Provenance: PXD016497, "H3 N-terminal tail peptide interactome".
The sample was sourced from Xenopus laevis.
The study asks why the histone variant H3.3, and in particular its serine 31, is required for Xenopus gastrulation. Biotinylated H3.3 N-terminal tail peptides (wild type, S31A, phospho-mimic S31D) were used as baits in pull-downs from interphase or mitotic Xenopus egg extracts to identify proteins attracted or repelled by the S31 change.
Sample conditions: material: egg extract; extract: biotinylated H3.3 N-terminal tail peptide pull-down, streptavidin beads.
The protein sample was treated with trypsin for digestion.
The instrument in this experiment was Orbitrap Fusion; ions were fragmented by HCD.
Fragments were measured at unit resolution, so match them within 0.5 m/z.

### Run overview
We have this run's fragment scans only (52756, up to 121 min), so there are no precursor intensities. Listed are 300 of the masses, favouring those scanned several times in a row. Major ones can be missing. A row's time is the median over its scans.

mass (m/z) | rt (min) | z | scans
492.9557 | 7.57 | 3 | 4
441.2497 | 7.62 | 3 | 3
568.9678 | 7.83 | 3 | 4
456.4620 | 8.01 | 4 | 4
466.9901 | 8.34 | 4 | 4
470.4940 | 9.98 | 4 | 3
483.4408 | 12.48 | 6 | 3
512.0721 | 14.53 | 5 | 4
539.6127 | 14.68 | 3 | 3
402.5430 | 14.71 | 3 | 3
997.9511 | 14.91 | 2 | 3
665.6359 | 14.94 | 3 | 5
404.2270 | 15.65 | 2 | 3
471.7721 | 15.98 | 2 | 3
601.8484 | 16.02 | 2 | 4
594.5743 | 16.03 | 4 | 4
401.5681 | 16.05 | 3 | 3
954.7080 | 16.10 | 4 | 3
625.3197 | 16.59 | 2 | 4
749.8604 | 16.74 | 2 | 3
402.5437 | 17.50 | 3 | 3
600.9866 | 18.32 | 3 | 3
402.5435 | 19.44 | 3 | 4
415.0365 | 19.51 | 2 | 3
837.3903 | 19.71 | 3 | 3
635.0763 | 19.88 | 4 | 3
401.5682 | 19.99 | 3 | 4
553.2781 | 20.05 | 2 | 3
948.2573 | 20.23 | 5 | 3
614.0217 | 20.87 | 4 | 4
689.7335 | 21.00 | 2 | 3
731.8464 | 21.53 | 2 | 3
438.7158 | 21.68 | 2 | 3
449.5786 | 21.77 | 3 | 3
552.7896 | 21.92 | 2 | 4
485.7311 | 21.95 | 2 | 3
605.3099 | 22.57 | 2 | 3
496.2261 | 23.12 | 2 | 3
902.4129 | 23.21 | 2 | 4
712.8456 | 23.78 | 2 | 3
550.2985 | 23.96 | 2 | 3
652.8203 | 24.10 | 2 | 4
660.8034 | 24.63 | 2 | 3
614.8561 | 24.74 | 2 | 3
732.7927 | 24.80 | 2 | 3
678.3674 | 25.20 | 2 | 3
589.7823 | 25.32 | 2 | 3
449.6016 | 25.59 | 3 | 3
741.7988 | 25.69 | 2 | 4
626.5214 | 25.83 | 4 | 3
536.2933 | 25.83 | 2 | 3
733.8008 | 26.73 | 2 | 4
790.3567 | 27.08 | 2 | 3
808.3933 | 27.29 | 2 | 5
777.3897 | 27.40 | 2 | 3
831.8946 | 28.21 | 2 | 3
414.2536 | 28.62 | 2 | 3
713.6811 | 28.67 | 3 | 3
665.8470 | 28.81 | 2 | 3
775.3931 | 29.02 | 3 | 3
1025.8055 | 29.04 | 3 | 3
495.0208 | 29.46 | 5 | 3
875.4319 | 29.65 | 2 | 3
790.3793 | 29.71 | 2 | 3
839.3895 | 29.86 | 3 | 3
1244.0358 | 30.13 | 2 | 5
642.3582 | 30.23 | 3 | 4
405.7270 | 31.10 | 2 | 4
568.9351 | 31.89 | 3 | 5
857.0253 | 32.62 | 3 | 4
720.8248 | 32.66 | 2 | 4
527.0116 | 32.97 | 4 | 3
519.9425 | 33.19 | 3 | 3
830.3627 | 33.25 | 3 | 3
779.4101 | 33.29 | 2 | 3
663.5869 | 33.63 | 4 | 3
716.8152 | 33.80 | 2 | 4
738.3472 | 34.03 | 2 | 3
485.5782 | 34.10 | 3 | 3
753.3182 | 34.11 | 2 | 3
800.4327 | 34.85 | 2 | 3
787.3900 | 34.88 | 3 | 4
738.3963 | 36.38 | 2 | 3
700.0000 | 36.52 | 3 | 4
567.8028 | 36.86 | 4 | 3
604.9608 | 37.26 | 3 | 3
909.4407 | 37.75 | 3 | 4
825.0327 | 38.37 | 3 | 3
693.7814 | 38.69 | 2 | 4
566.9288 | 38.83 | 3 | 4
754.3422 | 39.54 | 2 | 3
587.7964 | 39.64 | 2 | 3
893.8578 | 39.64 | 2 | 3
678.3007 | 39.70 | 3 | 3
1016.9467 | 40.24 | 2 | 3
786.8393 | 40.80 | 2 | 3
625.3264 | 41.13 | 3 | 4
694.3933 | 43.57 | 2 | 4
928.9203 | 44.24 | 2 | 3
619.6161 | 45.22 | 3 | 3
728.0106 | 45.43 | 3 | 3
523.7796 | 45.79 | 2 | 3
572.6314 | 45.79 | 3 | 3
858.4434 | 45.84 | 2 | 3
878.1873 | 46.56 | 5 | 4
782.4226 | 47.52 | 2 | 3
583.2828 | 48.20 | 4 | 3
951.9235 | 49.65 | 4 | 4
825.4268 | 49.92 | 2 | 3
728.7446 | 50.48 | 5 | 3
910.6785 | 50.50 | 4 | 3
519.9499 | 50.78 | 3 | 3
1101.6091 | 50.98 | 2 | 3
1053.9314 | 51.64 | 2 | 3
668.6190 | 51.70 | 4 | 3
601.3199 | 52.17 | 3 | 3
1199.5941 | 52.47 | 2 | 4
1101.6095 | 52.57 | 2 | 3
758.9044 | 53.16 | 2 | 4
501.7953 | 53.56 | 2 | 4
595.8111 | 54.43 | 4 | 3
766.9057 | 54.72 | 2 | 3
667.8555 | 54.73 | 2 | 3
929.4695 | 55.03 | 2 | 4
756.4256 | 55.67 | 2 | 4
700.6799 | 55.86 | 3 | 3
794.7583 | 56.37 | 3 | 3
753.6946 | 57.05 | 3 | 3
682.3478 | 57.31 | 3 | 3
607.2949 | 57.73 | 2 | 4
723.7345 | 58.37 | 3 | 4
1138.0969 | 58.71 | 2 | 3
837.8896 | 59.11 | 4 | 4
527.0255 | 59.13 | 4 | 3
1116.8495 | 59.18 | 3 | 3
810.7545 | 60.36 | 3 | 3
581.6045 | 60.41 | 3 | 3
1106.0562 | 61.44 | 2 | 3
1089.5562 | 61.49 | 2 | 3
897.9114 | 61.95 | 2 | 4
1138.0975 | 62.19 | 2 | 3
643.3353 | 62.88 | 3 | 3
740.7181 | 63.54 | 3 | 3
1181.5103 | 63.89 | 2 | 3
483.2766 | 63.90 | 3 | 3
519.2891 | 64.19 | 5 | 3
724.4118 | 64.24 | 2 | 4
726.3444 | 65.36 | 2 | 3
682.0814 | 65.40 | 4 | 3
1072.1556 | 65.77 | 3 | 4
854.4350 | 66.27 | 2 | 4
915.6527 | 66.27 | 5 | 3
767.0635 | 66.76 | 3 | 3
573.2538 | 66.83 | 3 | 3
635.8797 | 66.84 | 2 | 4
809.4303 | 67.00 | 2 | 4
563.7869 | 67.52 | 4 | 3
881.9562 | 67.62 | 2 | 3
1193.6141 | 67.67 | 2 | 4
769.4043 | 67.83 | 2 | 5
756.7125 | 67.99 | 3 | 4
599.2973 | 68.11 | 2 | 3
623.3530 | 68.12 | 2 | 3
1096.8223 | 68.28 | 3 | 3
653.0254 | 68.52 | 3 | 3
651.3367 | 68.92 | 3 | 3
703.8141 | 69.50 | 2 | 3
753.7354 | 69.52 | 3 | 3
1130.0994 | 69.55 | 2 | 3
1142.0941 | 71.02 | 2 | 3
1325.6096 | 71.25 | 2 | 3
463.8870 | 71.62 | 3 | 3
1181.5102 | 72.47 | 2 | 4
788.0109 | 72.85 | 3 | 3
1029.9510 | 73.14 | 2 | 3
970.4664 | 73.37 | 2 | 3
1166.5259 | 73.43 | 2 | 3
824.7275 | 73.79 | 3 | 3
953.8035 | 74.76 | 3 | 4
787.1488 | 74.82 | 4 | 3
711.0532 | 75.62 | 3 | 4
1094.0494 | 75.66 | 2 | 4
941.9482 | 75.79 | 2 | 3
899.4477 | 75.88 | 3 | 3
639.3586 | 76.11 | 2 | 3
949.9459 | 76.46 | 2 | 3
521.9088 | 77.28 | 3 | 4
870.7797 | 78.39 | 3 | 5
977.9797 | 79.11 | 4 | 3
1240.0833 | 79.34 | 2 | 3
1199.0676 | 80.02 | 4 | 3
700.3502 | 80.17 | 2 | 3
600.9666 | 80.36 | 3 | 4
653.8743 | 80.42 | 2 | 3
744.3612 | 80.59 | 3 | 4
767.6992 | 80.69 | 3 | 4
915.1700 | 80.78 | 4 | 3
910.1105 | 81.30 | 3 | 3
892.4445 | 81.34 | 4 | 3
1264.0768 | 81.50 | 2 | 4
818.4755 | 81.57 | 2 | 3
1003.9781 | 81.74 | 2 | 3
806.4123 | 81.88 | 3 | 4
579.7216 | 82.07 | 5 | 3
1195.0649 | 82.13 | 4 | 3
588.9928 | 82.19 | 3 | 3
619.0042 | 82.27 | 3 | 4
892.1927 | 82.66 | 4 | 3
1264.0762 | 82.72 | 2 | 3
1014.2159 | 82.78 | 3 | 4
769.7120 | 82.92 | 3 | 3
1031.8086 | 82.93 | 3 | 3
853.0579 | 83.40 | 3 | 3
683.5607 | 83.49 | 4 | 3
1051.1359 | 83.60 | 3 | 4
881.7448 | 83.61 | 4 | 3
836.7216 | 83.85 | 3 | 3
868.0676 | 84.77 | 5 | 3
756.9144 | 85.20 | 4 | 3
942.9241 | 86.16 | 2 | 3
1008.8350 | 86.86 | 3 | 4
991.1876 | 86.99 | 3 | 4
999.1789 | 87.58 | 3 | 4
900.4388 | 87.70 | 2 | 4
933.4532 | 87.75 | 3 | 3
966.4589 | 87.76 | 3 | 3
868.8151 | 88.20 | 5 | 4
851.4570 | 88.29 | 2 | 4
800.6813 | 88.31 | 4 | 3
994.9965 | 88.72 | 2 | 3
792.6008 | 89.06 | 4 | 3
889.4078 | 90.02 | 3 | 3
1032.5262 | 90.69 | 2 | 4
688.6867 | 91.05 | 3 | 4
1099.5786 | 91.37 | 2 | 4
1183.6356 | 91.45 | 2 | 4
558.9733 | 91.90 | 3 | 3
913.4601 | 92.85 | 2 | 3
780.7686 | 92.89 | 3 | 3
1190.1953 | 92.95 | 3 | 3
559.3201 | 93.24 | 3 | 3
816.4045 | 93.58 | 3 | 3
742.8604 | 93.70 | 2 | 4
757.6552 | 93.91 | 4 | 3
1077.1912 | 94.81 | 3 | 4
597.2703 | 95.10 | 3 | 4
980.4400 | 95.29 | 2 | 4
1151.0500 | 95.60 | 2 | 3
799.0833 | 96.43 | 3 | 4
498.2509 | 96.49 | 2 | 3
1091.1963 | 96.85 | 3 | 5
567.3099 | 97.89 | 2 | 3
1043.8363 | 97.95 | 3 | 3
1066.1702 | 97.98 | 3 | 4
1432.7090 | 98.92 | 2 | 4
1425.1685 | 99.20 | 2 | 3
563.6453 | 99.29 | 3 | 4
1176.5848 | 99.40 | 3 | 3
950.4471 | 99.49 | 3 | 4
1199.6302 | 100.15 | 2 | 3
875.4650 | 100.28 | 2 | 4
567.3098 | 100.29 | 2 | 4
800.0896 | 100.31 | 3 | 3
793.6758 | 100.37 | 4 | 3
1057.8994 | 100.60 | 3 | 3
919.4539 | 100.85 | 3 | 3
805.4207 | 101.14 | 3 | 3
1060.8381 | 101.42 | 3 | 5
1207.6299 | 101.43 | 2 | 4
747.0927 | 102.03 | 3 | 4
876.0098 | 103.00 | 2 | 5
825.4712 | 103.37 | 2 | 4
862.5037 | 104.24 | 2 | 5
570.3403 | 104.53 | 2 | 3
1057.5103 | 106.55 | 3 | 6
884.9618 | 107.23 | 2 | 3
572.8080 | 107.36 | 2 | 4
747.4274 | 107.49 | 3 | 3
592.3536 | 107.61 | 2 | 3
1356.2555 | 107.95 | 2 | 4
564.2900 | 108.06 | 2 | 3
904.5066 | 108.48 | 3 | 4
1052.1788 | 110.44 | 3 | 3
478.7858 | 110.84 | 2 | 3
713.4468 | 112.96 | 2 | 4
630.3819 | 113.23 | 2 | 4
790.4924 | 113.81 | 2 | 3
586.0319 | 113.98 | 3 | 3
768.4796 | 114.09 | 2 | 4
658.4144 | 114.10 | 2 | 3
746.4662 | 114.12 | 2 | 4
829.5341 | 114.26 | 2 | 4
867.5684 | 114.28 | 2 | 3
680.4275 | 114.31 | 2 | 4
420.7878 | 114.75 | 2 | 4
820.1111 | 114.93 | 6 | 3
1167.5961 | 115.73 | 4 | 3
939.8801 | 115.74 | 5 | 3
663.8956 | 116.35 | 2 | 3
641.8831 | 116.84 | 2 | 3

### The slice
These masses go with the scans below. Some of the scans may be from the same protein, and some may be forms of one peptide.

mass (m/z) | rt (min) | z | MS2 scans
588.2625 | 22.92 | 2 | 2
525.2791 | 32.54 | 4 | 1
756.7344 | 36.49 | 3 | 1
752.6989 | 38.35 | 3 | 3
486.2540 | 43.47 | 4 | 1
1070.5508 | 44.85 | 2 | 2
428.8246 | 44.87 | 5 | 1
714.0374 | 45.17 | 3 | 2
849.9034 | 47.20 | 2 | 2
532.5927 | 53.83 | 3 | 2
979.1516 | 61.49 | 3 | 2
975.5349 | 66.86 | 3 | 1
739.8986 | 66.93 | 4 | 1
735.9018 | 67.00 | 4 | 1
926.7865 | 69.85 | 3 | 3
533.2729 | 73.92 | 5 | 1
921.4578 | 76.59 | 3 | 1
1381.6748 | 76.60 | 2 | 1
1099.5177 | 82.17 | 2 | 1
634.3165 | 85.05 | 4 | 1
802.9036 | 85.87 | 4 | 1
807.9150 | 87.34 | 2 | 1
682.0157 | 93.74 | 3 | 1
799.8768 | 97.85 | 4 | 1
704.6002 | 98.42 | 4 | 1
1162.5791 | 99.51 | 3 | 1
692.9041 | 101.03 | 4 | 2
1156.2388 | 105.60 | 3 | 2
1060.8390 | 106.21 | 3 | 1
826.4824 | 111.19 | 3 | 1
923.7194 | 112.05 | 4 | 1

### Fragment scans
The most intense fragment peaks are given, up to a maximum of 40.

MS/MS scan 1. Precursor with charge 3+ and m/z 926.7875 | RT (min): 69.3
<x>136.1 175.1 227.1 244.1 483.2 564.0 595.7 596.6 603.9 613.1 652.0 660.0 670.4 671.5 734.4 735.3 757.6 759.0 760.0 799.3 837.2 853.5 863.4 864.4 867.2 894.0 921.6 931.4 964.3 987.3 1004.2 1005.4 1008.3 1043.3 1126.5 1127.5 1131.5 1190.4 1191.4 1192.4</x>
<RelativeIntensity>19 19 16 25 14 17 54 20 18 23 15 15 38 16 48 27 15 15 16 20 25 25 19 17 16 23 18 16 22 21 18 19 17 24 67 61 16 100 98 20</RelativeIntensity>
First choice: NSQTSLGSQTPSLSSLPETEPLTTM(ox)R
Estimated probability: 0.90
Protein: acetyl-CoA carboxylase (LOC108715603, A0A1L8HZX3)
Marked peaks: 1190.4 (y10), 595.7 (y10 2+), 734.4 (y6), 735.3 (y6 iso1), 964.3 (y8), 175.1 (y1), 863.4 (y7), 1131.5 (y21 2+)

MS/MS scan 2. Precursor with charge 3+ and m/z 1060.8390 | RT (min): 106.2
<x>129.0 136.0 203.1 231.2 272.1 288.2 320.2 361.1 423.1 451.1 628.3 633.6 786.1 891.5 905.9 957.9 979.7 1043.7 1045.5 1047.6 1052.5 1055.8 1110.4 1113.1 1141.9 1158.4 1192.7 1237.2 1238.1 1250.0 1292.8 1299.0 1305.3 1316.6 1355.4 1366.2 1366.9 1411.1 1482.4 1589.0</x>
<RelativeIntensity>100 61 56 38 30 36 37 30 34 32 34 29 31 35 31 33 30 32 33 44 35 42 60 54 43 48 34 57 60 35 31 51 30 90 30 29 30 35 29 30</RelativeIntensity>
First choice: MVGYVSAGTVEYLYSEDGSFHFLELNPR
Estimated probability: 0.90
Protein: acetyl-CoA carboxylase (LOC108715603, A0A1L8HZX3)
Marked peaks: 1316.6 (y11 or y23 2+), 136.0 (immonium Y), 1237.2 (y21 2+), 203.1 (a2), 1158.4 (y19 2+), 231.2 (b2), 288.2 (b3), 628.3 (y5), 451.1 (b4), 905.9 (y15 2+), 272.1 (y2), 1366.2 (y24 2+)

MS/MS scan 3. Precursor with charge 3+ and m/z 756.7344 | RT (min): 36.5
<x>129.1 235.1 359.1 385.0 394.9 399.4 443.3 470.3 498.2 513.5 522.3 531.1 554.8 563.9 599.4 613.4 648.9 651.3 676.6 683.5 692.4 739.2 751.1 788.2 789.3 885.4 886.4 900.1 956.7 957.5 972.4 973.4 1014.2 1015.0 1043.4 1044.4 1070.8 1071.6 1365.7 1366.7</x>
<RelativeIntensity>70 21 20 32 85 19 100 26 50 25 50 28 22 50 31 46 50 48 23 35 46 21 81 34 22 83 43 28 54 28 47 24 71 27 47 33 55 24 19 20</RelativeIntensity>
First choice: KLDLHRDFTVASPHEFVTR
Estimated probability: 0.99
Protein: acetyl-CoA carboxylase (LOC108715603, A0A1L8HZX3)
Marked peaks: 443.3 (y7 2+), 394.9 (y6 2+), 885.4 (y7), 1014.2 (y17 2+), 1070.8 (y18 2+), 956.7 (y16 2+), 563.9 (b9 2+), 648.9 (b11 2+), 522.3 (y4), 651.3 (y5), 972.4 (y8), 1043.4 (y9), 692.4 (b12 2+), 613.4 (b10 2+), 886.4 (y7 iso1), 683.5 (b12-H2O 2+), 788.2 (y6), 1044.4 (y9 iso1), 900.1 (y15 2+), 470.3 (b4), 513.5 (b8 2+ or y9-H2O 2+), 973.4 (y8 iso1), 676.6 (y17 3+), 554.8 (b9-H2O 2+ or y14 3+), 789.3 (y6 iso1), 1365.7 (b12-H2O)

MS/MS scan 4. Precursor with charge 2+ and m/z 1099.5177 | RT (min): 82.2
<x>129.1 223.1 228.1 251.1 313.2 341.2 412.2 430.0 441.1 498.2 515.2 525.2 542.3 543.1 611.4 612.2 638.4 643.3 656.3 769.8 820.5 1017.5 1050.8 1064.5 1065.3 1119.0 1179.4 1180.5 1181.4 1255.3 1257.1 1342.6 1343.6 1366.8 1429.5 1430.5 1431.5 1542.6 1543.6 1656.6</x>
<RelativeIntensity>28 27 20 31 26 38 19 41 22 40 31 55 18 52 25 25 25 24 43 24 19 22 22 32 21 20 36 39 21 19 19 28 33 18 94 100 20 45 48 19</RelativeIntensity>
First choice: LSDGGLLLSYDGNSYTTYMK
Estimated probability: 0.99
Protein: acetyl-CoA carboxylase (LOC108715603, A0A1L8HZX3)
Marked peaks: 1430.5 (y12 iso1), 1429.5 (y12), 525.2 (b6-H2O), 543.1 (b6), 1543.6 (y13 iso1), 1542.6 (y13), 656.3 (b7), 430.0 (b5), 1179.4 (y10), 1064.5 (y9), 515.2 (a6), 129.1 (y1-H2O), 1342.6 (y11), 638.4 (b7-H2O), 643.3 (y5), 441.1 (y3), 1065.3 (y9 iso1), 412.2 (b5-H2O), 1656.6 (b16), 542.3 (y4)

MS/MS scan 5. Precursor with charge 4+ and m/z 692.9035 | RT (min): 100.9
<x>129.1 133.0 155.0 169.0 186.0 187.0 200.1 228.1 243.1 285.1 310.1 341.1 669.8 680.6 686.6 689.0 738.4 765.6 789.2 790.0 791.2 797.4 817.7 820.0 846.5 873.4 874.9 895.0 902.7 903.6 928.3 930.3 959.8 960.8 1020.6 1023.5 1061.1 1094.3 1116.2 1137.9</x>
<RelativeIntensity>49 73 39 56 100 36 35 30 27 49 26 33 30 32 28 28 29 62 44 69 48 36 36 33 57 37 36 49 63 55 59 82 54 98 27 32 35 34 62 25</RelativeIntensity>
First choice: GQVLPAATLLNIVDVELISERVKYK
Estimated probability: 0.99
Protein: acetyl-CoA carboxylase (LOC108715603, A0A1L8HZX3)
Marked peaks: 186.0 (b2), 959.8 (y16 2+), 129.1 (y1-H2O), 285.1 (b3), 789.2 (y13 2+), 817.7 (b16 2+), 738.4 (b8), 310.1 (y2), 1137.9 (y20 2+)

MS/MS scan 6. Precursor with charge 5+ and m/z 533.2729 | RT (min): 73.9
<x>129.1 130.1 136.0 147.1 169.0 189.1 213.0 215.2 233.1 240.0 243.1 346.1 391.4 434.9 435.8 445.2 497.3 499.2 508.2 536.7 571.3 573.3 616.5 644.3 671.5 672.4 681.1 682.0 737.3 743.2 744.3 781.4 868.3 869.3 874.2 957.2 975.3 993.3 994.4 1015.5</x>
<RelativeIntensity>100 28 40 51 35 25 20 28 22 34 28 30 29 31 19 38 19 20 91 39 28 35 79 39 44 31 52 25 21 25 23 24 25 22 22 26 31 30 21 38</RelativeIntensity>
First choice: EQYKPDMTPVLECIFSHAQVAKK
Estimated probability: 0.99
Protein: acetyl-CoA carboxylase (LOC108715603, A0A1L8HZX3)
Marked peaks: 129.1 (y1-H2O), 508.2 (y9 2+), 616.5 (y11 2+), 681.1 (y12 2+), 147.1 (y1), 136.0 (immonium Y), 644.3 (y6), 1015.5 (y9), 445.2 (y4), 573.3 (y5), 240.0 (b2-H2O), 434.9 (y8 2+), 975.3 (b8-H2O), 346.1 (y3), 993.3 (b8), 391.4 (y7 2+), 743.2 (b6-H2O), 868.3 (y8), 781.4 (y7), 874.2 (b7-H2O), 737.3 (y13 2+), 994.4 (b8 iso1), 497.3 (b8 2+)

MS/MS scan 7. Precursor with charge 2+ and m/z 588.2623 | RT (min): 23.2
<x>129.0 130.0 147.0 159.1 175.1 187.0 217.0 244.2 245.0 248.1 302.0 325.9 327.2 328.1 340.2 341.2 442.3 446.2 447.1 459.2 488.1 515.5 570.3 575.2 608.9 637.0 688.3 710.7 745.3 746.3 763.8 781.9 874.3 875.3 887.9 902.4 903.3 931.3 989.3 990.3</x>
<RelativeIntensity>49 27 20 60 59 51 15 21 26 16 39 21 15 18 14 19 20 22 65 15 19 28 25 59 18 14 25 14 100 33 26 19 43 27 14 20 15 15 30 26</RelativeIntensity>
First choice: DADEGLEAAER
Estimated probability: 0.99
Protein: acetyl-CoA carboxylase (LOC108715603, A0A1L8HZX3)
Marked peaks: 745.3 (y7), 159.1 (a2), 175.1 (y1), 575.2 (y5), 187.0 (b2), 874.3 (y8), 302.0 (b3), 746.3 (y7 iso1), 989.3 (y9), 875.3 (y8 iso1), 688.3 (y6), 446.2 (y4), 488.1 (b5)

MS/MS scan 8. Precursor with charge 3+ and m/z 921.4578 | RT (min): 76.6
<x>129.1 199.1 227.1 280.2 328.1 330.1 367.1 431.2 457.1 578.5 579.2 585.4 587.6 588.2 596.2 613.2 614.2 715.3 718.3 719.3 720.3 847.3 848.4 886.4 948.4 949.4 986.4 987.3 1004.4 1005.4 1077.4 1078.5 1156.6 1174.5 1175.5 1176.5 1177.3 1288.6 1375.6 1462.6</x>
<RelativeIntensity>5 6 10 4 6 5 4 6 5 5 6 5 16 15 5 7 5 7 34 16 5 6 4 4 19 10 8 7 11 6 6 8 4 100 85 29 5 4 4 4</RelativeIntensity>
Compared with scan 1, this peptide measures about 15.99 Da lighter. Moved by the same mass, divided by the ion's charge: scan 1's y6 to 718.3, y7 to 847.3, y8 to 948.4, y10 to 1174.5, y10 2+ to 587.6.
First choice: NSQTSLGSQTPSLSSLPETEPLTTMR
Estimated probability: 0.90
Protein: acetyl-CoA carboxylase (LOC108715603, A0A1L8HZX3)
Marked peaks: 1174.5 (y10), 1175.5 (y10 iso1), 718.3 (y6), 948.4 (y8), 587.6 (y10 2+), 719.3 (y6 iso1), 1004.4 (b10), 949.4 (y8 iso1), 986.4 (b10-H2O), 613.2 (b6-H2O), 1005.4 (b10 iso1), 847.3 (y7), 431.2 (b4), 1077.4 (y9), 330.1 (b3), 886.4 (b9-NH3), 1156.6 (y10-H2O), 848.4 (y7 iso1)

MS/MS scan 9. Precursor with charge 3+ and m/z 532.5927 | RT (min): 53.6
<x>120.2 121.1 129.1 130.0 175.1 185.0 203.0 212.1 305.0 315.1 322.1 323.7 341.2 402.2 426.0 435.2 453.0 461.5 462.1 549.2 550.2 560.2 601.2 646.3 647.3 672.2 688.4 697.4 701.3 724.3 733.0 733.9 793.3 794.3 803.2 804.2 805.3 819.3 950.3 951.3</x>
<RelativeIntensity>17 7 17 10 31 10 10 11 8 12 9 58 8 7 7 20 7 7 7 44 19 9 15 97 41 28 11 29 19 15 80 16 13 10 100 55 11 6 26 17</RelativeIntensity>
First choice: MAERAEDFPNLFR
Estimated probability: 0.99
Protein: acetyl-CoA carboxylase (LOC108715603, A0A1L8HZX3)
Marked peaks: 803.2 (b7), 646.3 (y5), 733.0 (y12 2+), 323.7 (y5 2+), 804.2 (b7 iso1), 549.2 (y4), 647.3 (y5 iso1), 175.1 (y1), 697.4 (y11 2+), 950.3 (b8), 435.2 (y3), 550.2 (y4 iso1), 951.3 (b8 iso1), 793.3 (y6), 688.4 (b6 or y11-H2O 2+), 203.0 (b2), 185.0 (b2-H2O), 322.1 (y2), 305.0 (y2-NH3), 402.2 (b7 2+)

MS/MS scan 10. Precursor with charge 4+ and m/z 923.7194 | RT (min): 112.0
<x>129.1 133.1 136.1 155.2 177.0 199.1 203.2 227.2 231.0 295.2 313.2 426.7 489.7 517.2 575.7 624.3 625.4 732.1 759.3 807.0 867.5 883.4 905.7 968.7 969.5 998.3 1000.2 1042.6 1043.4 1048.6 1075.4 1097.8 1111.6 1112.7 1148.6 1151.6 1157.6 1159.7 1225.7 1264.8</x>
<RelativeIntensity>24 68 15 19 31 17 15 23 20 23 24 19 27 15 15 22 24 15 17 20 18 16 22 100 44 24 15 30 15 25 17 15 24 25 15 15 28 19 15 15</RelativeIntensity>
First choice: VMAQYASNITSVLCQFPSQQIASILDSHAATLQR
Estimated probability: 0.60
Other candidates: another sequence or form (confidence 0.40)
Protein: acetyl-CoA carboxylase (LOC108715603, A0A1L8HZX3), if the peptide is right
Marked peaks: 968.7 (y18 2+), 1157.6 (y21 2+), 489.7 (b9 2+), 1111.6 (y10), 998.3 (y9), 905.7 (y25 3+), 231.0 (b2), 883.4 (y8), 136.1 (immonium Y), 1225.7 (b23-H2O 2+), 517.2 (y4), 203.2 (a2)

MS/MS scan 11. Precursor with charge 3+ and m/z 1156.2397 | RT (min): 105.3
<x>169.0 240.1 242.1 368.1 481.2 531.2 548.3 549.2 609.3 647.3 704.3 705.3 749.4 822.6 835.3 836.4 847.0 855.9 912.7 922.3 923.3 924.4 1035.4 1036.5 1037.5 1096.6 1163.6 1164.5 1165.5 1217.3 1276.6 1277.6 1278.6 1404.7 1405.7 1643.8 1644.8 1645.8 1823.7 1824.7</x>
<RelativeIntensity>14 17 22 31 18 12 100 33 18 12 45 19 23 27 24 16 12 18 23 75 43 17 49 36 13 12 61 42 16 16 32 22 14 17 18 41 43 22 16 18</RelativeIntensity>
First choice: LQVEHPCTEM(ox)ICD(-h2o)VNLPAAQLQISMGVPLYR
Estimated probability: 0.30
Other candidates: another sequence or form (confidence 0.70)
Protein: acetyl-CoA carboxylase (LOC108715603, A0A1L8HZX3), if the peptide is right
Marked peaks: 548.3 (y4), 922.3 (y8), 1163.6 (y10), 1035.4 (y9), 704.3 (y6 or b6), 923.3 (y8 iso1), 1644.8 (y15 iso1), 1164.5 (y10 iso1), 1643.8 (y15), 1036.5 (y9 iso1), 549.2 (y4 iso1), 1276.6 (y11), 822.6 (y15 2+), 835.3 (y7), 912.7 (b16 2+), 749.4 (b13 2+), 242.1 (b2), 1277.6 (y11 iso1), 855.9 (b15 2+), 1824.7 (b16 iso1), 1405.7 (y12 iso1), 1404.7 (y12), 1823.7 (b16), 836.4 (y7 iso1), 847.0 (b15-H2O 2+), 531.2 (y4-NH3), 647.3 (y5)

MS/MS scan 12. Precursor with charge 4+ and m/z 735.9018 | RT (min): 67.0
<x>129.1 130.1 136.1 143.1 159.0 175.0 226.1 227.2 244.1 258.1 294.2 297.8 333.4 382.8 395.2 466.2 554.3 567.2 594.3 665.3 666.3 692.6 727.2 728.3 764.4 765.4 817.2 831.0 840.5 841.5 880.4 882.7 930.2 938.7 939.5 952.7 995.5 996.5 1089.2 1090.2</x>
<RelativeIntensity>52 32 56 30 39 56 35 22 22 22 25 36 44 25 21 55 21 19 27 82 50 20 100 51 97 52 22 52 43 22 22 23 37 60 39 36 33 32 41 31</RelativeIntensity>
First choice: RIPVQAVW(ox)AGWGHASENPKLPELLQK
Estimated probability: 0.25
Other candidates: RIPVQAVWAGW(ox)GHASENPKLPELLQK (confidence 0.10); another sequence or form (confidence 0.65)
The doubt is over which residue is modified.
Protein: acetyl-CoA carboxylase (LOC108715603, A0A1L8HZX3), if the peptide is right
Marked peaks (best match): 727.2 (y6), 764.4 (b7), 665.3 (b6), 938.7 (b17 2+), 466.2 (b4), 765.4 (b7 iso1), 831.0 (y15 2+), 728.3 (y6 iso1), 333.4 (b6 2+), 840.5 (y7), 1089.2 (y19 2+), 159.0 (immonium W), 297.8 (b5 2+), 952.7 (y17 2+), 594.3 (b5), 382.8 (b7 2+), 258.1 (y2-NH3), 817.2 (b15 2+), 841.5 (y7 iso1), 554.3 (y15 3+)

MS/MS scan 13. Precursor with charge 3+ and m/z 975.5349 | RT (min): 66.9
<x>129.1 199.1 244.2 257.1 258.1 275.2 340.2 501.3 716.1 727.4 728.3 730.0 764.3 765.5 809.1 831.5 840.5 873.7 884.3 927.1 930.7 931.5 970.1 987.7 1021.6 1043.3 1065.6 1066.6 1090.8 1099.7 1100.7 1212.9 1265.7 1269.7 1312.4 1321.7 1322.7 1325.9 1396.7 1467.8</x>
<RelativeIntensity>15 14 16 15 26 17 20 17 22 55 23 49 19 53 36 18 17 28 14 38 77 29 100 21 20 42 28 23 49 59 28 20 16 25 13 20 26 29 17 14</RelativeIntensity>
First choice: RIPVQAVWAGWGHASENPKLPELLQK
Estimated probability: 0.99
Protein: acetyl-CoA carboxylase (LOC108715603, A0A1L8HZX3)
Marked peaks: 930.7 (b17 2+), 1099.7 (b20 2+), 727.4 (y6), 765.5 (b14 2+), 730.0 (b13 2+), 1090.8 (b20-H2O 2+), 1043.3 (b19 2+), 927.1 (b25 3+), 809.1 (b15 2+ or b22 3+), 1325.9 (b24 2+), 873.7 (b16 2+), 1065.6 (y9), 258.1 (y2-NH3), 1269.7 (b23 2+), 1066.6 (y9 iso1), 728.3 (y6 iso1), 1021.6 (b9), 1212.9 (b22 2+), 1321.7 (b12), 764.3 (b7), 501.3 (y4), 275.2 (y2), 840.5 (y7), 257.1 (y2-H2O), 129.1 (a1 or y1-H2O), 884.3 (b24 3+)

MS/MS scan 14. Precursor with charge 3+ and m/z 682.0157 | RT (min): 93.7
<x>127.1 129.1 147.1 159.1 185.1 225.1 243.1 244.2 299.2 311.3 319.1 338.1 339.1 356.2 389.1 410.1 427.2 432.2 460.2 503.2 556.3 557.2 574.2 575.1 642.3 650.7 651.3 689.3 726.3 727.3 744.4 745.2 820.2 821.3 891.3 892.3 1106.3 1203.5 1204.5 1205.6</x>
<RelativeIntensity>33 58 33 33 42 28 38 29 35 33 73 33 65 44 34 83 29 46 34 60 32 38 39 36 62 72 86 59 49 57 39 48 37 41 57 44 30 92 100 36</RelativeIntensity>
First choice: QNIAFLGPPSQAMWALGDK
Estimated probability: 0.99
Protein: acetyl-CoA carboxylase (LOC108715603, A0A1L8HZX3)
Marked peaks: 1203.5 (y11), 651.3 (y12 2+), 319.1 (y3), 339.1 (b3-NH3), 503.2 (y5), 689.3 (y6), 891.3 (y8), 726.3 (b7-H2O), 432.2 (y4), 356.2 (b3), 574.2 (b5), 744.4 (b7), 243.1 (b2), 557.2 (b5-NH3), 820.2 (y7), 147.1 (y1), 159.1 (immonium W), 338.1 (b3-H2O), 1106.3 (y10), 427.2 (b4), 225.1 (b2-H2O)

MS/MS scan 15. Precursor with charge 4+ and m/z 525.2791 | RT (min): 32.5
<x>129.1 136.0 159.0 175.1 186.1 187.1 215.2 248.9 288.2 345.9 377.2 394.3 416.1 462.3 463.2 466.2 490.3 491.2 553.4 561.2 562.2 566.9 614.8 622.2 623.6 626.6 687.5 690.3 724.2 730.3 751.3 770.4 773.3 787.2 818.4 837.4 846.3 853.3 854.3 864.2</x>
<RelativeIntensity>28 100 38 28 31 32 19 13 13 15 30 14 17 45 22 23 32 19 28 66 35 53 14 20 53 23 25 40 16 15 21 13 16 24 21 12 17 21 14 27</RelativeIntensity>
First choice: RGYIAYELNSLQHHQLR
Estimated probability: 0.99
Protein: acetyl-CoA carboxylase (LOC108715603, A0A1L8HZX3)
Marked peaks: 136.0 (immonium Y), 561.2 (b5), 566.9 (y9 2+), 623.6 (y10 2+), 690.3 (y5), 490.3 (b4), 186.1 (a2), 377.2 (b3), 129.1 (a1), 553.4 (y4), 175.1 (y1), 466.2 (y7 2+), 818.4 (y6), 853.3 (b7), 416.1 (y3 or y10 3+), 773.3 (b13 2+), 724.2 (b6), 345.9 (y5 2+), 854.3 (b7 iso1), 288.2 (y2)

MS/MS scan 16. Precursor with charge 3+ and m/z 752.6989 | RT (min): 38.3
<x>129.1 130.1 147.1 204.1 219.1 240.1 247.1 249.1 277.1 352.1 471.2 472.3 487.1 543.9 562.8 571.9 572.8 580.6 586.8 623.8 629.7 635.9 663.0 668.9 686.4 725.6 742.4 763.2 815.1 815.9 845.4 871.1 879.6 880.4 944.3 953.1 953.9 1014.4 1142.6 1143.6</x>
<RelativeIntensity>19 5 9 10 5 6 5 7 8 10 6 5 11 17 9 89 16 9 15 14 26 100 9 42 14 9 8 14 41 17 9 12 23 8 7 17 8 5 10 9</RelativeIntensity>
First choice: TC(triox)VFEKENDPTVLRSPSTGK
Estimated probability: 0.85
Other candidates: another sequence or form (confidence 0.15)
Protein: acetyl-CoA carboxylase (LOC108715603, A0A1L8HZX3)
Marked peaks: 635.9 (y17 3+), 571.9 (y11 2+), 668.9 (y18 3+), 815.1 (y15 2+), 629.7 (y12 2+ or y17-H2O 3+), 879.6 (y16 2+), 129.1 (y1-H2O), 543.9 (y15 3+), 953.1 (y17 2+), 586.8 (y16 3+), 686.4 (y13 2+), 763.2 (b13 2+), 1142.6 (y11), 352.1 (b3), 204.1 (y2), 562.8 (y11-H2O 2+), 147.1 (y1), 845.4 (y8), 1143.6 (y11 iso1)

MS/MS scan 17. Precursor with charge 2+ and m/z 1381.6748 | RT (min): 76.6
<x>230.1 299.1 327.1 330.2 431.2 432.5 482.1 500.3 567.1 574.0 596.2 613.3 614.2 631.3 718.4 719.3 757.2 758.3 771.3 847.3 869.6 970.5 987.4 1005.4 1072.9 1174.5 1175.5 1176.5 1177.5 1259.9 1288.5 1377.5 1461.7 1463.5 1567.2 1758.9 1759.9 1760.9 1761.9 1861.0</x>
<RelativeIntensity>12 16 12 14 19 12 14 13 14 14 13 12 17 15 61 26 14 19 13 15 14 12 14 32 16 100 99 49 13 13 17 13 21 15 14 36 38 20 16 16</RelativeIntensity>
Same neutral mass as scan 8, at another charge and at about the same time. The peaks in common include scan 8's b3, b4, y6, y7 and y10.
First choice: NSQTSLGSQTPSLSSLPETEPLTTMR
Estimated probability: 0.90
Protein: acetyl-CoA carboxylase (LOC108715603, A0A1L8HZX3)
Marked peaks: 1174.5 (y10), 718.4 (y6), 1759.9 (y16 iso1), 1758.9 (y16), 719.3 (y6 iso1), 1461.7 (y13), 431.2 (b4), 758.3 (b8-NH3), 614.2 (b6-NH3), 631.3 (b6), 847.3 (y7), 987.4 (b10-NH3), 330.2 (b3), 500.3 (b5-H2O), 613.3 (b6-H2O)

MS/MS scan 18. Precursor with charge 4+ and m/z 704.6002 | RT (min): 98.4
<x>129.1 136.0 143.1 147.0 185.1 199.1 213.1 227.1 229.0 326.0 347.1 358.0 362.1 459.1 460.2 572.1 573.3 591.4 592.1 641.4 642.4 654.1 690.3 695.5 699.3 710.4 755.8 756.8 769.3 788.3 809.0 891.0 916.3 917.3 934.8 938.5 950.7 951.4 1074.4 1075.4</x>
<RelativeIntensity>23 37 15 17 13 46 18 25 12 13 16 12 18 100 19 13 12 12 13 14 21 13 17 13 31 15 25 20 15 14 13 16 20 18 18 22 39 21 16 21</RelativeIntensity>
First choice: LLETESFQNNEIDTGWLDHLIAEK
Estimated probability: 0.99
Protein: acetyl-CoA carboxylase (LOC108715603, A0A1L8HZX3)
Marked peaks: 199.1 (a2), 699.3 (y12 2+), 755.8 (y13 2+), 227.1 (b2), 129.1 (y1-H2O), 938.5 (y8), 934.8 (y16 2+), 690.3 (y12-H2O 2+), 147.0 (y1), 347.1 (y3), 710.4 (y6), 809.0 (b14-H2O 2+), 591.4 (y10 2+), 573.3 (y5)

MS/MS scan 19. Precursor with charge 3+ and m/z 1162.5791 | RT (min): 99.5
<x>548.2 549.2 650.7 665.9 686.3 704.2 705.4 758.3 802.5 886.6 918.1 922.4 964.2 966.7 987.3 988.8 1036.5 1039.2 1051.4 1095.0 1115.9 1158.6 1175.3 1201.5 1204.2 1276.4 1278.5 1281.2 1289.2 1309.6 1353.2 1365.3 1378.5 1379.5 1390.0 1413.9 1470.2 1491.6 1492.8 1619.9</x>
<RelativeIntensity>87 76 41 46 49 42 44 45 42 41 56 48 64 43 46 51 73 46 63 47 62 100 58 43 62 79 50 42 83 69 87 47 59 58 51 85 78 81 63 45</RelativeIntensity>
First choice: none found

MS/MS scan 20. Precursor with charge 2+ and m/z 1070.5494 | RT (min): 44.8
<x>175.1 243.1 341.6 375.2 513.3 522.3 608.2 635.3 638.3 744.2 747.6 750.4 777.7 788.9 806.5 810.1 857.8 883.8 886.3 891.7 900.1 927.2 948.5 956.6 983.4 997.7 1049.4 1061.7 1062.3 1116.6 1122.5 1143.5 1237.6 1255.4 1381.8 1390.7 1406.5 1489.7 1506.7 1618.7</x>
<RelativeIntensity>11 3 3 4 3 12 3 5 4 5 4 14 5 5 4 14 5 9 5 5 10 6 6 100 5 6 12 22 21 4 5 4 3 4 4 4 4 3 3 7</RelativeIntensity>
Compared with scan 3, this peptide measures about 128.10 Da lighter. Recurring here: scan 3's y4, y15 2+ and y16 2+.
First choice: LDLHRDFTVASPHEFVTR
Estimated probability: 0.99
Protein: acetyl-CoA carboxylase (LOC108715603, A0A1L8HZX3)
Marked peaks: 956.6 (y16 2+), 1061.7 (precursor-H2O 2+), 1062.3 (precursor-NH3 2+), 750.4 (b6), 810.1 (b14 2+), 522.3 (y4), 175.1 (y1), 900.1 (y15 2+), 883.8 (b15 2+), 1618.7 (b14), 635.3 (b5), 1390.7 (y12), 375.2 (y3), 1237.6 (b11-H2O), 1489.7 (b13), 513.3 (y9-H2O 2+)

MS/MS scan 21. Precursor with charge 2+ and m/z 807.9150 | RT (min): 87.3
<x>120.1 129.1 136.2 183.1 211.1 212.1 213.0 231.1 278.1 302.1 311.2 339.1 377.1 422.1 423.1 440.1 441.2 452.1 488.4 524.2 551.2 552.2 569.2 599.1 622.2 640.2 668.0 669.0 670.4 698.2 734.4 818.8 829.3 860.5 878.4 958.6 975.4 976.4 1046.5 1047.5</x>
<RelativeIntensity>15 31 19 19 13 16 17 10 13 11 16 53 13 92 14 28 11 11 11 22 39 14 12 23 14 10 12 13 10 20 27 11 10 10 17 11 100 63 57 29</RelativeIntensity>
First choice: (pyro)-QVQTEAPGSPIFVMK
Estimated probability: 0.99
Protein: acetyl-CoA carboxylase (LOC108715603, A0A1L8HZX3)
Marked peaks: 975.4 (y9), 422.1 (b4-H2O), 976.4 (y9 iso1), 1046.5 (y10), 339.1 (b3), 551.2 (b5-H2O), 129.1 (y1-H2O), 1047.5 (y10 iso1), 440.1 (b4), 734.4 (y6), 524.2 (y4), 183.1 (a2), 878.4 (y8), 311.2 (a3), 120.1 (immonium F), 622.2 (b6-H2O), 211.1 (b2), 278.1 (y2), 377.1 (y3), 569.2 (b5), 441.2 (b4 iso1), 488.4 (y9 2+), 640.2 (b6)

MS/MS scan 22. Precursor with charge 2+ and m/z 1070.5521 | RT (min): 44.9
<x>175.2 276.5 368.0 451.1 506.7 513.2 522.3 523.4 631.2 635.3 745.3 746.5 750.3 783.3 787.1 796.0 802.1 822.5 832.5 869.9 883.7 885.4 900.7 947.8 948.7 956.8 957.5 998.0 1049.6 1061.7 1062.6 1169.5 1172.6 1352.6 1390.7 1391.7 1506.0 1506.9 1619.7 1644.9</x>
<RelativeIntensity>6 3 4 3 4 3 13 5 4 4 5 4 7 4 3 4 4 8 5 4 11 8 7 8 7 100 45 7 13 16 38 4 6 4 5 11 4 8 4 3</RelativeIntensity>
The same precursor as scan 20 and at about the same time. Shared peaks include that scan's b5, b6, b15 2+, y1, y4, y12 and y16 2+.
First choice: LDLHRDFTVASPHEFVTR
Estimated probability: 0.99
Protein: acetyl-CoA carboxylase (LOC108715603, A0A1L8HZX3)
Marked peaks: 956.8 (y16 2+), 1061.7 (precursor-H2O 2+), 522.3 (y4), 883.7 (b15 2+), 947.8 (y16-H2O 2+ or y16-NH3 2+), 822.5 (y14-H2O 2+), 885.4 (y7), 750.3 (b6), 175.2 (y1), 1390.7 (y12), 523.4 (y4 iso1), 1352.6 (b12), 635.3 (b5), 513.2 (y9-H2O 2+), 1644.9 (y14-NH3)

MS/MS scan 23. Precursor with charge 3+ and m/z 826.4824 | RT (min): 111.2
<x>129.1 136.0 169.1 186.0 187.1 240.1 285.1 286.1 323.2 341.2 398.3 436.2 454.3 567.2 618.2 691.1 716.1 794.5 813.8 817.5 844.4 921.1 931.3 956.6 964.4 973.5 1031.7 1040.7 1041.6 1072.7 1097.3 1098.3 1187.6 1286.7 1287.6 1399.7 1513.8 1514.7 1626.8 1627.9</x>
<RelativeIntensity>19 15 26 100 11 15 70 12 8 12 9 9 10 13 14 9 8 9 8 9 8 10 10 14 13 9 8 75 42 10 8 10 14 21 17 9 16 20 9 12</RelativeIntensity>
Relative to scan 5, this peptide measures about 291.16 Da lighter. The peaks in common include scan 5's b2, b3 and b16 2+. Shifted by that mass, divided by the ion's charge: that scan's y16 2+ to 813.8 (y14 2+ here).
First choice: GQVLPAATLLNIVDVELISERVK
Estimated probability: 0.99
Protein: acetyl-CoA carboxylase (LOC108715603, A0A1L8HZX3)
Marked peaks: 186.0 (b2), 1040.7 (y19 2+), 285.1 (b3), 1286.7 (y11), 129.1 (y1-H2O), 1287.6 (y11 iso1), 1513.8 (y13), 1187.6 (y10), 956.6 (y17 2+), 618.2 (y5), 964.4 (b10), 921.1 (y16 2+), 1072.7 (y9), 1626.8 (y14), 817.5 (b16 2+), 1399.7 (y12), 973.5 (y8), 398.3 (b4), 1031.7 (y19-H2O 2+), 813.8 (y14 2+), 844.4 (y7), 1097.3 (y20 2+)

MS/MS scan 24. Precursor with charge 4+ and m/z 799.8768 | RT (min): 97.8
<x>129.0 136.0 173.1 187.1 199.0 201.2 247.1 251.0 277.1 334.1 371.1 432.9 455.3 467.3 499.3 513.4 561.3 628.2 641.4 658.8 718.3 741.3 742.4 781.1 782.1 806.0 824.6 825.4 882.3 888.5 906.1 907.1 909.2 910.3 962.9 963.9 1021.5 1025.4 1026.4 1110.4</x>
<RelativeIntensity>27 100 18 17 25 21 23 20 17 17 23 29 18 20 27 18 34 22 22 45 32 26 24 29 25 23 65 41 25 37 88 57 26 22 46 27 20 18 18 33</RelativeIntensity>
Against scan 2, this peptide measures about 15.98 Da heavier. The peaks in common include scan 2's y5 and y15 2+. Moved by the same mass: scan 2's b2 to 247.1, b4 to 467.3.
First choice: M(ox)VGYVSAGTVEYLYSEDGSFHFLELNPR
Estimated probability: 0.99
Protein: acetyl-CoA carboxylase (LOC108715603, A0A1L8HZX3)
Marked peaks: 136.0 (immonium Y), 906.1 (y15 2+), 824.6 (y14 2+), 962.9 (y16 2+), 658.8 (y11 2+), 888.5 (y7), 1110.4 (b11), 781.1 (b8 or y13 2+), 499.3 (y4), 741.3 (y6), 882.3 (b9), 371.1 (y6 2+), 247.1 (b2), 806.0 (y20 3+), 628.2 (y5), 467.3 (b4), 513.4 (y8 2+), 1025.4 (y8)

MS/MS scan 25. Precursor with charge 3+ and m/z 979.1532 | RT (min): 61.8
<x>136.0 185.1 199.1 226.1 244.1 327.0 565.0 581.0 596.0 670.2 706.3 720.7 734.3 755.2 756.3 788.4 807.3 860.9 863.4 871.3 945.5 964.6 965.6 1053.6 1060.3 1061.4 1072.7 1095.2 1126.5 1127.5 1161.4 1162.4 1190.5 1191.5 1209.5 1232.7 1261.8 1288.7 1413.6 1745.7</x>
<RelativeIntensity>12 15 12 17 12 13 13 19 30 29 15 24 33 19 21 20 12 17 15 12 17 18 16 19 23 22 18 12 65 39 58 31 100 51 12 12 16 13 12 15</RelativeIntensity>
First choice: RN(deam)SQTSLGSQTPSLSSLPETEPLTTM(ox)R
Estimated probability: 0.45
Other candidates: RNSQ(deam)TSLGSQTPSLSSLPETEPLTTM(ox)R (confidence 0.35); another sequence or form (confidence 0.20)
The doubt is over which residue is modified.
Protein: acetyl-CoA carboxylase (LOC108715603, A0A1L8HZX3), if the peptide is right
Marked peaks (best match): 1190.5 (y10), 1161.4 (b11), 1191.5 (y10 iso1), 734.3 (y6), 1162.4 (b11 iso1), 596.0 (y10 2+), 720.7 (b14-H2O 2+), 1060.3 (b10), 788.4 (b7), 964.6 (y8), 1745.7 (b17), 863.4 (y7), 244.1 (a2 or b4 2+)

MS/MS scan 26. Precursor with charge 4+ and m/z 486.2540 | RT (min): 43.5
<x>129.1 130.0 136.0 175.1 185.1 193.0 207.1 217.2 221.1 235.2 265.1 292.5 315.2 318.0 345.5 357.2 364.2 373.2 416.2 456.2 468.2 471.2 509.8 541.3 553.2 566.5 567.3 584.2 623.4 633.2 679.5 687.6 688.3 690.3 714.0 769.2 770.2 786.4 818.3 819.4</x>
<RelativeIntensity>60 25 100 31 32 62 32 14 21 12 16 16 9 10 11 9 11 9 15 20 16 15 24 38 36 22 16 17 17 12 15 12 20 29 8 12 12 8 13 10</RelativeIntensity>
Compared with scan 15, this peptide measures about 156.10 Da lighter. The peaks in common include scan 15's y1, y4, y5, y6 and y10 2+. Moved by the same mass: scan 15's b3 to 221.1 (b2 here).
First choice: GYIAYELNSLQHHQLR
Estimated probability: 0.99
Protein: acetyl-CoA carboxylase (LOC108715603, A0A1L8HZX3)
Marked peaks: 136.0 (immonium Y), 193.0 (a2), 553.2 (y4), 175.1 (y1), 690.3 (y5), 509.8 (y8 2+ or b13 3+), 221.1 (b2), 688.3 (y11 2+), 623.4 (y10 2+), 416.2 (y3), 818.3 (y6), 769.2 (y12 2+)

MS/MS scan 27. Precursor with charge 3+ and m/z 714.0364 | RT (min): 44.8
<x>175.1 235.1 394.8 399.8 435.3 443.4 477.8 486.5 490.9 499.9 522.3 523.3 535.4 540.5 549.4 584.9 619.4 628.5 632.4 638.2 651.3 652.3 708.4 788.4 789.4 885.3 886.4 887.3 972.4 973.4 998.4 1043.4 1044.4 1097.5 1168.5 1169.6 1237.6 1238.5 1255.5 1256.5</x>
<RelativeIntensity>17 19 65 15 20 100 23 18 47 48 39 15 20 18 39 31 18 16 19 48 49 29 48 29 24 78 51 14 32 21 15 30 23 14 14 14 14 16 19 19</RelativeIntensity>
Relative to scan 3, this peptide measures about 128.09 Da lighter. Shared peaks include scan 3's y5, y6, y6 2+, y7, y7 2+, y8 and y9. Moved by the same mass, divided by the ion's charge: scan 3's b9 2+ to 499.9 (b8 2+ here), b10 2+ to 549.4 (b9 2+ here), b11 2+ to 584.9 (b10 2+ here), b12 2+ to 628.5 (b11 2+ here).
First choice: LDLHRDFTVASPHEFVTR
Estimated probability: 0.90
Protein: acetyl-CoA carboxylase (LOC108715603, A0A1L8HZX3)
Marked peaks: 443.4 (y7 2+), 885.3 (y7), 394.8 (y6 2+), 886.4 (y7 iso1), 651.3 (y5), 499.9 (b8 2+), 638.2 (y16 3+), 522.3 (y4 or y9 2+), 549.4 (b9 2+), 972.4 (y8), 584.9 (b10 2+), 1043.4 (y9), 788.4 (y6), 1044.4 (y9 iso1), 973.4 (y8 iso1), 1255.5 (b11), 1256.5 (b11 iso1), 540.5 (b14 3+ or b9-H2O 2+), 619.4 (b11-H2O 2+), 175.1 (y1), 628.5 (b11 2+), 1238.5 (b11-NH3), 998.4 (b8), 1237.6 (b11-H2O), 1168.5 (b10), 1097.5 (b9)

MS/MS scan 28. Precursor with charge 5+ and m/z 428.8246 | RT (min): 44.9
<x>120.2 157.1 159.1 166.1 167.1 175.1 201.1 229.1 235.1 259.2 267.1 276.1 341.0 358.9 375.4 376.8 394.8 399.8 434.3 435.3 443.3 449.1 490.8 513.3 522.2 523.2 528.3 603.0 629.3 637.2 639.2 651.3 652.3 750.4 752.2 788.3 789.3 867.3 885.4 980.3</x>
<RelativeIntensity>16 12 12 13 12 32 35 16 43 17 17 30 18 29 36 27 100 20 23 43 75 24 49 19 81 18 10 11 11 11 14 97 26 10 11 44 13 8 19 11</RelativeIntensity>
The same neutral mass as scan 27, in a different charge state and at about the same time. Shared peaks include that scan's y1, y5, y6, y6 2+, y7 and y7 2+.
First choice: LDLHRDFTVASPHEFVTR
Estimated probability: 0.99
Protein: acetyl-CoA carboxylase (LOC108715603, A0A1L8HZX3)
Marked peaks: 394.8 (y6 2+), 651.3 (y5), 522.2 (y4), 443.3 (y7 2+), 788.3 (y6), 201.1 (a2), 175.1 (y1), 276.1 (y2), 652.3 (y5 iso1), 449.1 (b7 2+), 885.4 (y7), 513.3 (y9-H2O 2+), 523.2 (y4 iso1), 259.2 (y2-NH3), 229.1 (b2), 789.3 (y6 iso1), 157.1 (y1-H2O), 980.3 (b8-H2O), 750.4 (b6), 867.3 (y7-H2O)

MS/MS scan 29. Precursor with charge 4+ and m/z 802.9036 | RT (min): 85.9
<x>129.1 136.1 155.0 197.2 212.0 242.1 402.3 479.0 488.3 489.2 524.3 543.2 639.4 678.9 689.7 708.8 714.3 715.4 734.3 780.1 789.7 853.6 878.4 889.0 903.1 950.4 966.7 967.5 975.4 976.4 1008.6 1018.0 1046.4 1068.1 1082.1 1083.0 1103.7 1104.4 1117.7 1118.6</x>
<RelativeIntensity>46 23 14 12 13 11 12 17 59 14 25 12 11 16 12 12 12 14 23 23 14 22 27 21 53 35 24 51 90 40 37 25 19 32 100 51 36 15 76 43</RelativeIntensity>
Against scan 21, this peptide measures about 1593.77 Da heavier. Recurring here: scan 21's y4, y6, y8, y9 and y10.
First choice: MAERAEDFPNLFRQVQTEAPGSPIFVMK
Estimated probability: 0.90
Protein: acetyl-CoA carboxylase (LOC108715603, A0A1L8HZX3)
Marked peaks: 1082.1 (b18 2+), 975.4 (y9), 1117.7 (b19 2+), 488.3 (b4 or y9 2+), 903.1 (b15 2+), 967.5 (b16 2+), 129.1 (y1-H2O), 976.4 (y9 iso1), 1008.6 (b17-H2O 2+), 950.4 (b8), 878.4 (y8), 524.3 (y4), 734.3 (y6), 853.6 (b14 2+), 1046.4 (y10), 678.9 (b17 3+), 402.3 (b7 2+)

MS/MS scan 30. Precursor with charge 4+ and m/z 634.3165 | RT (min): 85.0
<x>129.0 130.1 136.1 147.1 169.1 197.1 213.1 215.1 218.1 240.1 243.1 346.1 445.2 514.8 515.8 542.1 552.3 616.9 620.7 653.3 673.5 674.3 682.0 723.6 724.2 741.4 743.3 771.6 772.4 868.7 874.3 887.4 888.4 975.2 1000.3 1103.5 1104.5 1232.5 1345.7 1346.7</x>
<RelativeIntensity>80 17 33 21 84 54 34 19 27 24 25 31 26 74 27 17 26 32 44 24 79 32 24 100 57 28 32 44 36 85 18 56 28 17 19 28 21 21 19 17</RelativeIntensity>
Against scan 6, this peptide measures about 128.09 Da lighter. Recurring here: that scan's y1. Shifted by that mass, divided by the ion's charge: scan 6's y3 to 218.1 (y2 here), y5 to 445.2 (y4 here), y7 to 653.3 (y6 here), y9 to 887.4 (y8 here), y11 2+ to 552.3 (y10 2+ here).
First choice: EQYKPDMTPVLECIFSHAQVAK
Estimated probability: 0.90
Protein: acetyl-CoA carboxylase (LOC108715603, A0A1L8HZX3)
Marked peaks: 129.0 (y1-H2O), 673.5 (y12 2+), 514.8 (y14 3+), 887.4 (y8), 771.6 (y14 2+), 136.1 (immonium Y), 616.9 (y11 2+), 743.3 (b6-H2O), 1103.5 (y10), 888.4 (y8 iso1), 218.1 (y2), 445.2 (y4), 552.3 (y10 2+), 653.3 (y6), 240.1 (b2-H2O), 1104.5 (y10 iso1), 147.1 (y1), 1232.5 (y11), 1345.7 (y12), 1000.3 (y9), 874.3 (b7-H2O), 975.2 (b8-H2O), 1346.7 (y12 iso1)

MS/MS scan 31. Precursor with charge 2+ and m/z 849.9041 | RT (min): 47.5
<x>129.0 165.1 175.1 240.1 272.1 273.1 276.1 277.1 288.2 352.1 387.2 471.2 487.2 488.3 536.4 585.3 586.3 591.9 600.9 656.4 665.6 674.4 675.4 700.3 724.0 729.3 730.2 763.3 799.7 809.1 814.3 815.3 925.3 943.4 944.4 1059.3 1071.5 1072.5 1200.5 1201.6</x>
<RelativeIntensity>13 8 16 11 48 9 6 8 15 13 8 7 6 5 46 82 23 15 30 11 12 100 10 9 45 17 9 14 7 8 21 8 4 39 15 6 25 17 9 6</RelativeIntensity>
Against scan 16, this peptide measures about 557.28 Da lighter. Shared peaks include that scan's b3. Moved by the same mass, divided by the ion's charge: scan 16's y8 to 288.2 (y2 here), y11 to 585.3 (y5 here), y15 2+ to 536.4 (y9 2+ here), y16 2+ to 600.9 (y10 2+ here), y17 2+ to 674.4 (y11 2+ here).
First choice: TC(triox)VFEKENDPTVLR
Estimated probability: 0.90
Protein: acetyl-CoA carboxylase (LOC108715603, A0A1L8HZX3)
Marked peaks: 674.4 (y11 2+), 585.3 (y5), 536.4 (y9 2+), 724.0 (y12 2+), 943.4 (y8), 600.9 (y10 2+), 1071.5 (y9), 586.3 (y5 iso1), 814.3 (y7), 1072.5 (y9 iso1), 175.1 (y1), 591.9 (y10-H2O 2+), 288.2 (y2), 944.4 (y8 iso1), 352.1 (b3), 700.3 (y6), 1200.5 (y10), 387.2 (y3), 815.3 (y7 iso1), 799.7 (y13 2+), 1201.6 (y10 iso1), 925.3 (y8-H2O)

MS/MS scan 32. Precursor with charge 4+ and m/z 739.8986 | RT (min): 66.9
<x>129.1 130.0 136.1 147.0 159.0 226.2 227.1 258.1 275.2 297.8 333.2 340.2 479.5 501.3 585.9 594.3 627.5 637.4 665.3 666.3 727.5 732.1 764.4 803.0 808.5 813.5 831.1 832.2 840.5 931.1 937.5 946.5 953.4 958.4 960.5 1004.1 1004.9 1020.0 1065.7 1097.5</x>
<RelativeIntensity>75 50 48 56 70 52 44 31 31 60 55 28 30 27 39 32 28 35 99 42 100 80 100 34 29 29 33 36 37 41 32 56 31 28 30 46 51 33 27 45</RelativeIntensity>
First choice: RIPVQAVWAGW(diox)GHASENPKLPELLQK
Estimated probability: 0.30
Other candidates: RIPVQAVW(diox)AGWGHASENPKLPELLQK (confidence 0.05); another sequence or form (confidence 0.65)
The doubt is over which residue is modified.
Protein: acetyl-CoA carboxylase (LOC108715603, A0A1L8HZX3), if the peptide is right
Marked peaks (best match): 727.5 (y6), 764.4 (b7), 665.3 (b6), 129.1 (a1), 159.0 (immonium W), 297.8 (b5 2+), 946.5 (b17 2+), 147.0 (y1), 333.2 (b6 2+), 1004.1 (y18 2+), 1097.5 (y19 2+), 666.3 (b6 iso1), 840.5 (y7), 831.1 (y15 2+), 594.3 (b5), 937.5 (b25 3+ or b17-H2O 2+), 275.2 (y2), 813.5 (b22-H2O 3+), 1065.7 (y9), 501.3 (y4)

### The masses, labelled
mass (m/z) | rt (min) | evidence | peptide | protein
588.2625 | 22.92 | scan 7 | DADEGLEAAER | acetyl-CoA carboxylase (A0A1L8HZX3)
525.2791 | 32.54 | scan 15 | RGYIAYELNSLQHHQLR | acetyl-CoA carboxylase (A0A1L8HZX3)
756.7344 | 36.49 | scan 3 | KLDLHRDFTVASPHEFVTR | acetyl-CoA carboxylase (A0A1L8HZX3)
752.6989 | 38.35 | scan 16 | TC(triox)VFEKENDPTVLRSPSTGK | acetyl-CoA carboxylase (A0A1L8HZX3)
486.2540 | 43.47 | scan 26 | GYIAYELNSLQHHQLR | acetyl-CoA carboxylase (A0A1L8HZX3)
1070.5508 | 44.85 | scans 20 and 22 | LDLHRDFTVASPHEFVTR | acetyl-CoA carboxylase (A0A1L8HZX3)
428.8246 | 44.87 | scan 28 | LDLHRDFTVASPHEFVTR | acetyl-CoA carboxylase (A0A1L8HZX3)
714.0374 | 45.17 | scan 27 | LDLHRDFTVASPHEFVTR | acetyl-CoA carboxylase (A0A1L8HZX3)
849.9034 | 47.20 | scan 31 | TC(triox)VFEKENDPTVLR | acetyl-CoA carboxylase (A0A1L8HZX3)
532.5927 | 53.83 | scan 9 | MAERAEDFPNLFR | acetyl-CoA carboxylase (A0A1L8HZX3)
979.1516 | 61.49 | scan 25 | RN(deam)SQTSLGSQTPSLSSLPETEPLTTM(ox)R (only a guess) | acetyl-CoA carboxylase (A0A1L8HZX3), if the peptide is right
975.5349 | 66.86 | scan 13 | RIPVQAVWAGWGHASENPKLPELLQK | acetyl-CoA carboxylase (A0A1L8HZX3)
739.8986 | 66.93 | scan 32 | RIPVQAVWAGW(diox)GHASENPKLPELLQK (only a guess) | acetyl-CoA carboxylase (A0A1L8HZX3), if the peptide is right
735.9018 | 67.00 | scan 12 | RIPVQAVW(ox)AGWGHASENPKLPELLQK (only a guess) | acetyl-CoA carboxylase (A0A1L8HZX3), if the peptide is right
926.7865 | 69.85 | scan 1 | NSQTSLGSQTPSLSSLPETEPLTTM(ox)R | acetyl-CoA carboxylase (A0A1L8HZX3)
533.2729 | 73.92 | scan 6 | EQYKPDMTPVLECIFSHAQVAKK | acetyl-CoA carboxylase (A0A1L8HZX3)
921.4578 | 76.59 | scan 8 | NSQTSLGSQTPSLSSLPETEPLTTMR | acetyl-CoA carboxylase (A0A1L8HZX3)
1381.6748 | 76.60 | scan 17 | NSQTSLGSQTPSLSSLPETEPLTTMR | acetyl-CoA carboxylase (A0A1L8HZX3)
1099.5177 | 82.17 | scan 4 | LSDGGLLLSYDGNSYTTYMK | acetyl-CoA carboxylase (A0A1L8HZX3)
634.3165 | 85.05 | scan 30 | EQYKPDMTPVLECIFSHAQVAK | acetyl-CoA carboxylase (A0A1L8HZX3)
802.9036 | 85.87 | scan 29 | MAERAEDFPNLFRQVQTEAPGSPIFVMK | acetyl-CoA carboxylase (A0A1L8HZX3)
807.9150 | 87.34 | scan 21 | (pyro)-QVQTEAPGSPIFVMK | acetyl-CoA carboxylase (A0A1L8HZX3)
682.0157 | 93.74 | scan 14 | QNIAFLGPPSQAMWALGDK | acetyl-CoA carboxylase (A0A1L8HZX3)
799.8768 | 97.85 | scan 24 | M(ox)VGYVSAGTVEYLYSEDGSFHFLELNPR | acetyl-CoA carboxylase (A0A1L8HZX3)
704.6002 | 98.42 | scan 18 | LLETESFQNNEIDTGWLDHLIAEK | acetyl-CoA carboxylase (A0A1L8HZX3)
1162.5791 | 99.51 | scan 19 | not assigned | -
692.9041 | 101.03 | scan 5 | GQVLPAATLLNIVDVELISERVKYK | acetyl-CoA carboxylase (A0A1L8HZX3)
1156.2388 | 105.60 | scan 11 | LQVEHPCTEM(ox)ICD(-h2o)VNLPAAQLQISMGVPLYR (only a guess) | acetyl-CoA carboxylase (A0A1L8HZX3), if the peptide is right
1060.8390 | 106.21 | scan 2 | MVGYVSAGTVEYLYSEDGSFHFLELNPR | acetyl-CoA carboxylase (A0A1L8HZX3)
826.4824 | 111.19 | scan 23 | GQVLPAATLLNIVDVELISERVK | acetyl-CoA carboxylase (A0A1L8HZX3)
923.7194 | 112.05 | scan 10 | VMAQYASNITSVLCQFPSQQIASILDSHAATLQR (uncertain) | acetyl-CoA carboxylase (A0A1L8HZX3), if the peptide is right

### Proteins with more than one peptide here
- Scans 1, 2, 3, 4, 5, 6, 7, 8, 9, 13, 14, 15, 16, 17, 18, 20, 21, 22, 23, 24, 26, 27, 28, 29, 30 and 31: 20 peptides of acetyl-CoA carboxylase (LOC108715603, A0A1L8HZX3). These scans cover residues 153-178, 195-213, 301-345, 396-406, 426-453, 517-544, 700-723, 761-785, 812-831, 845-864, 1118-1140 and 1259-1275 of its 2426 residues. Scans 10, 11, 12, 25 and 32 may belong here too.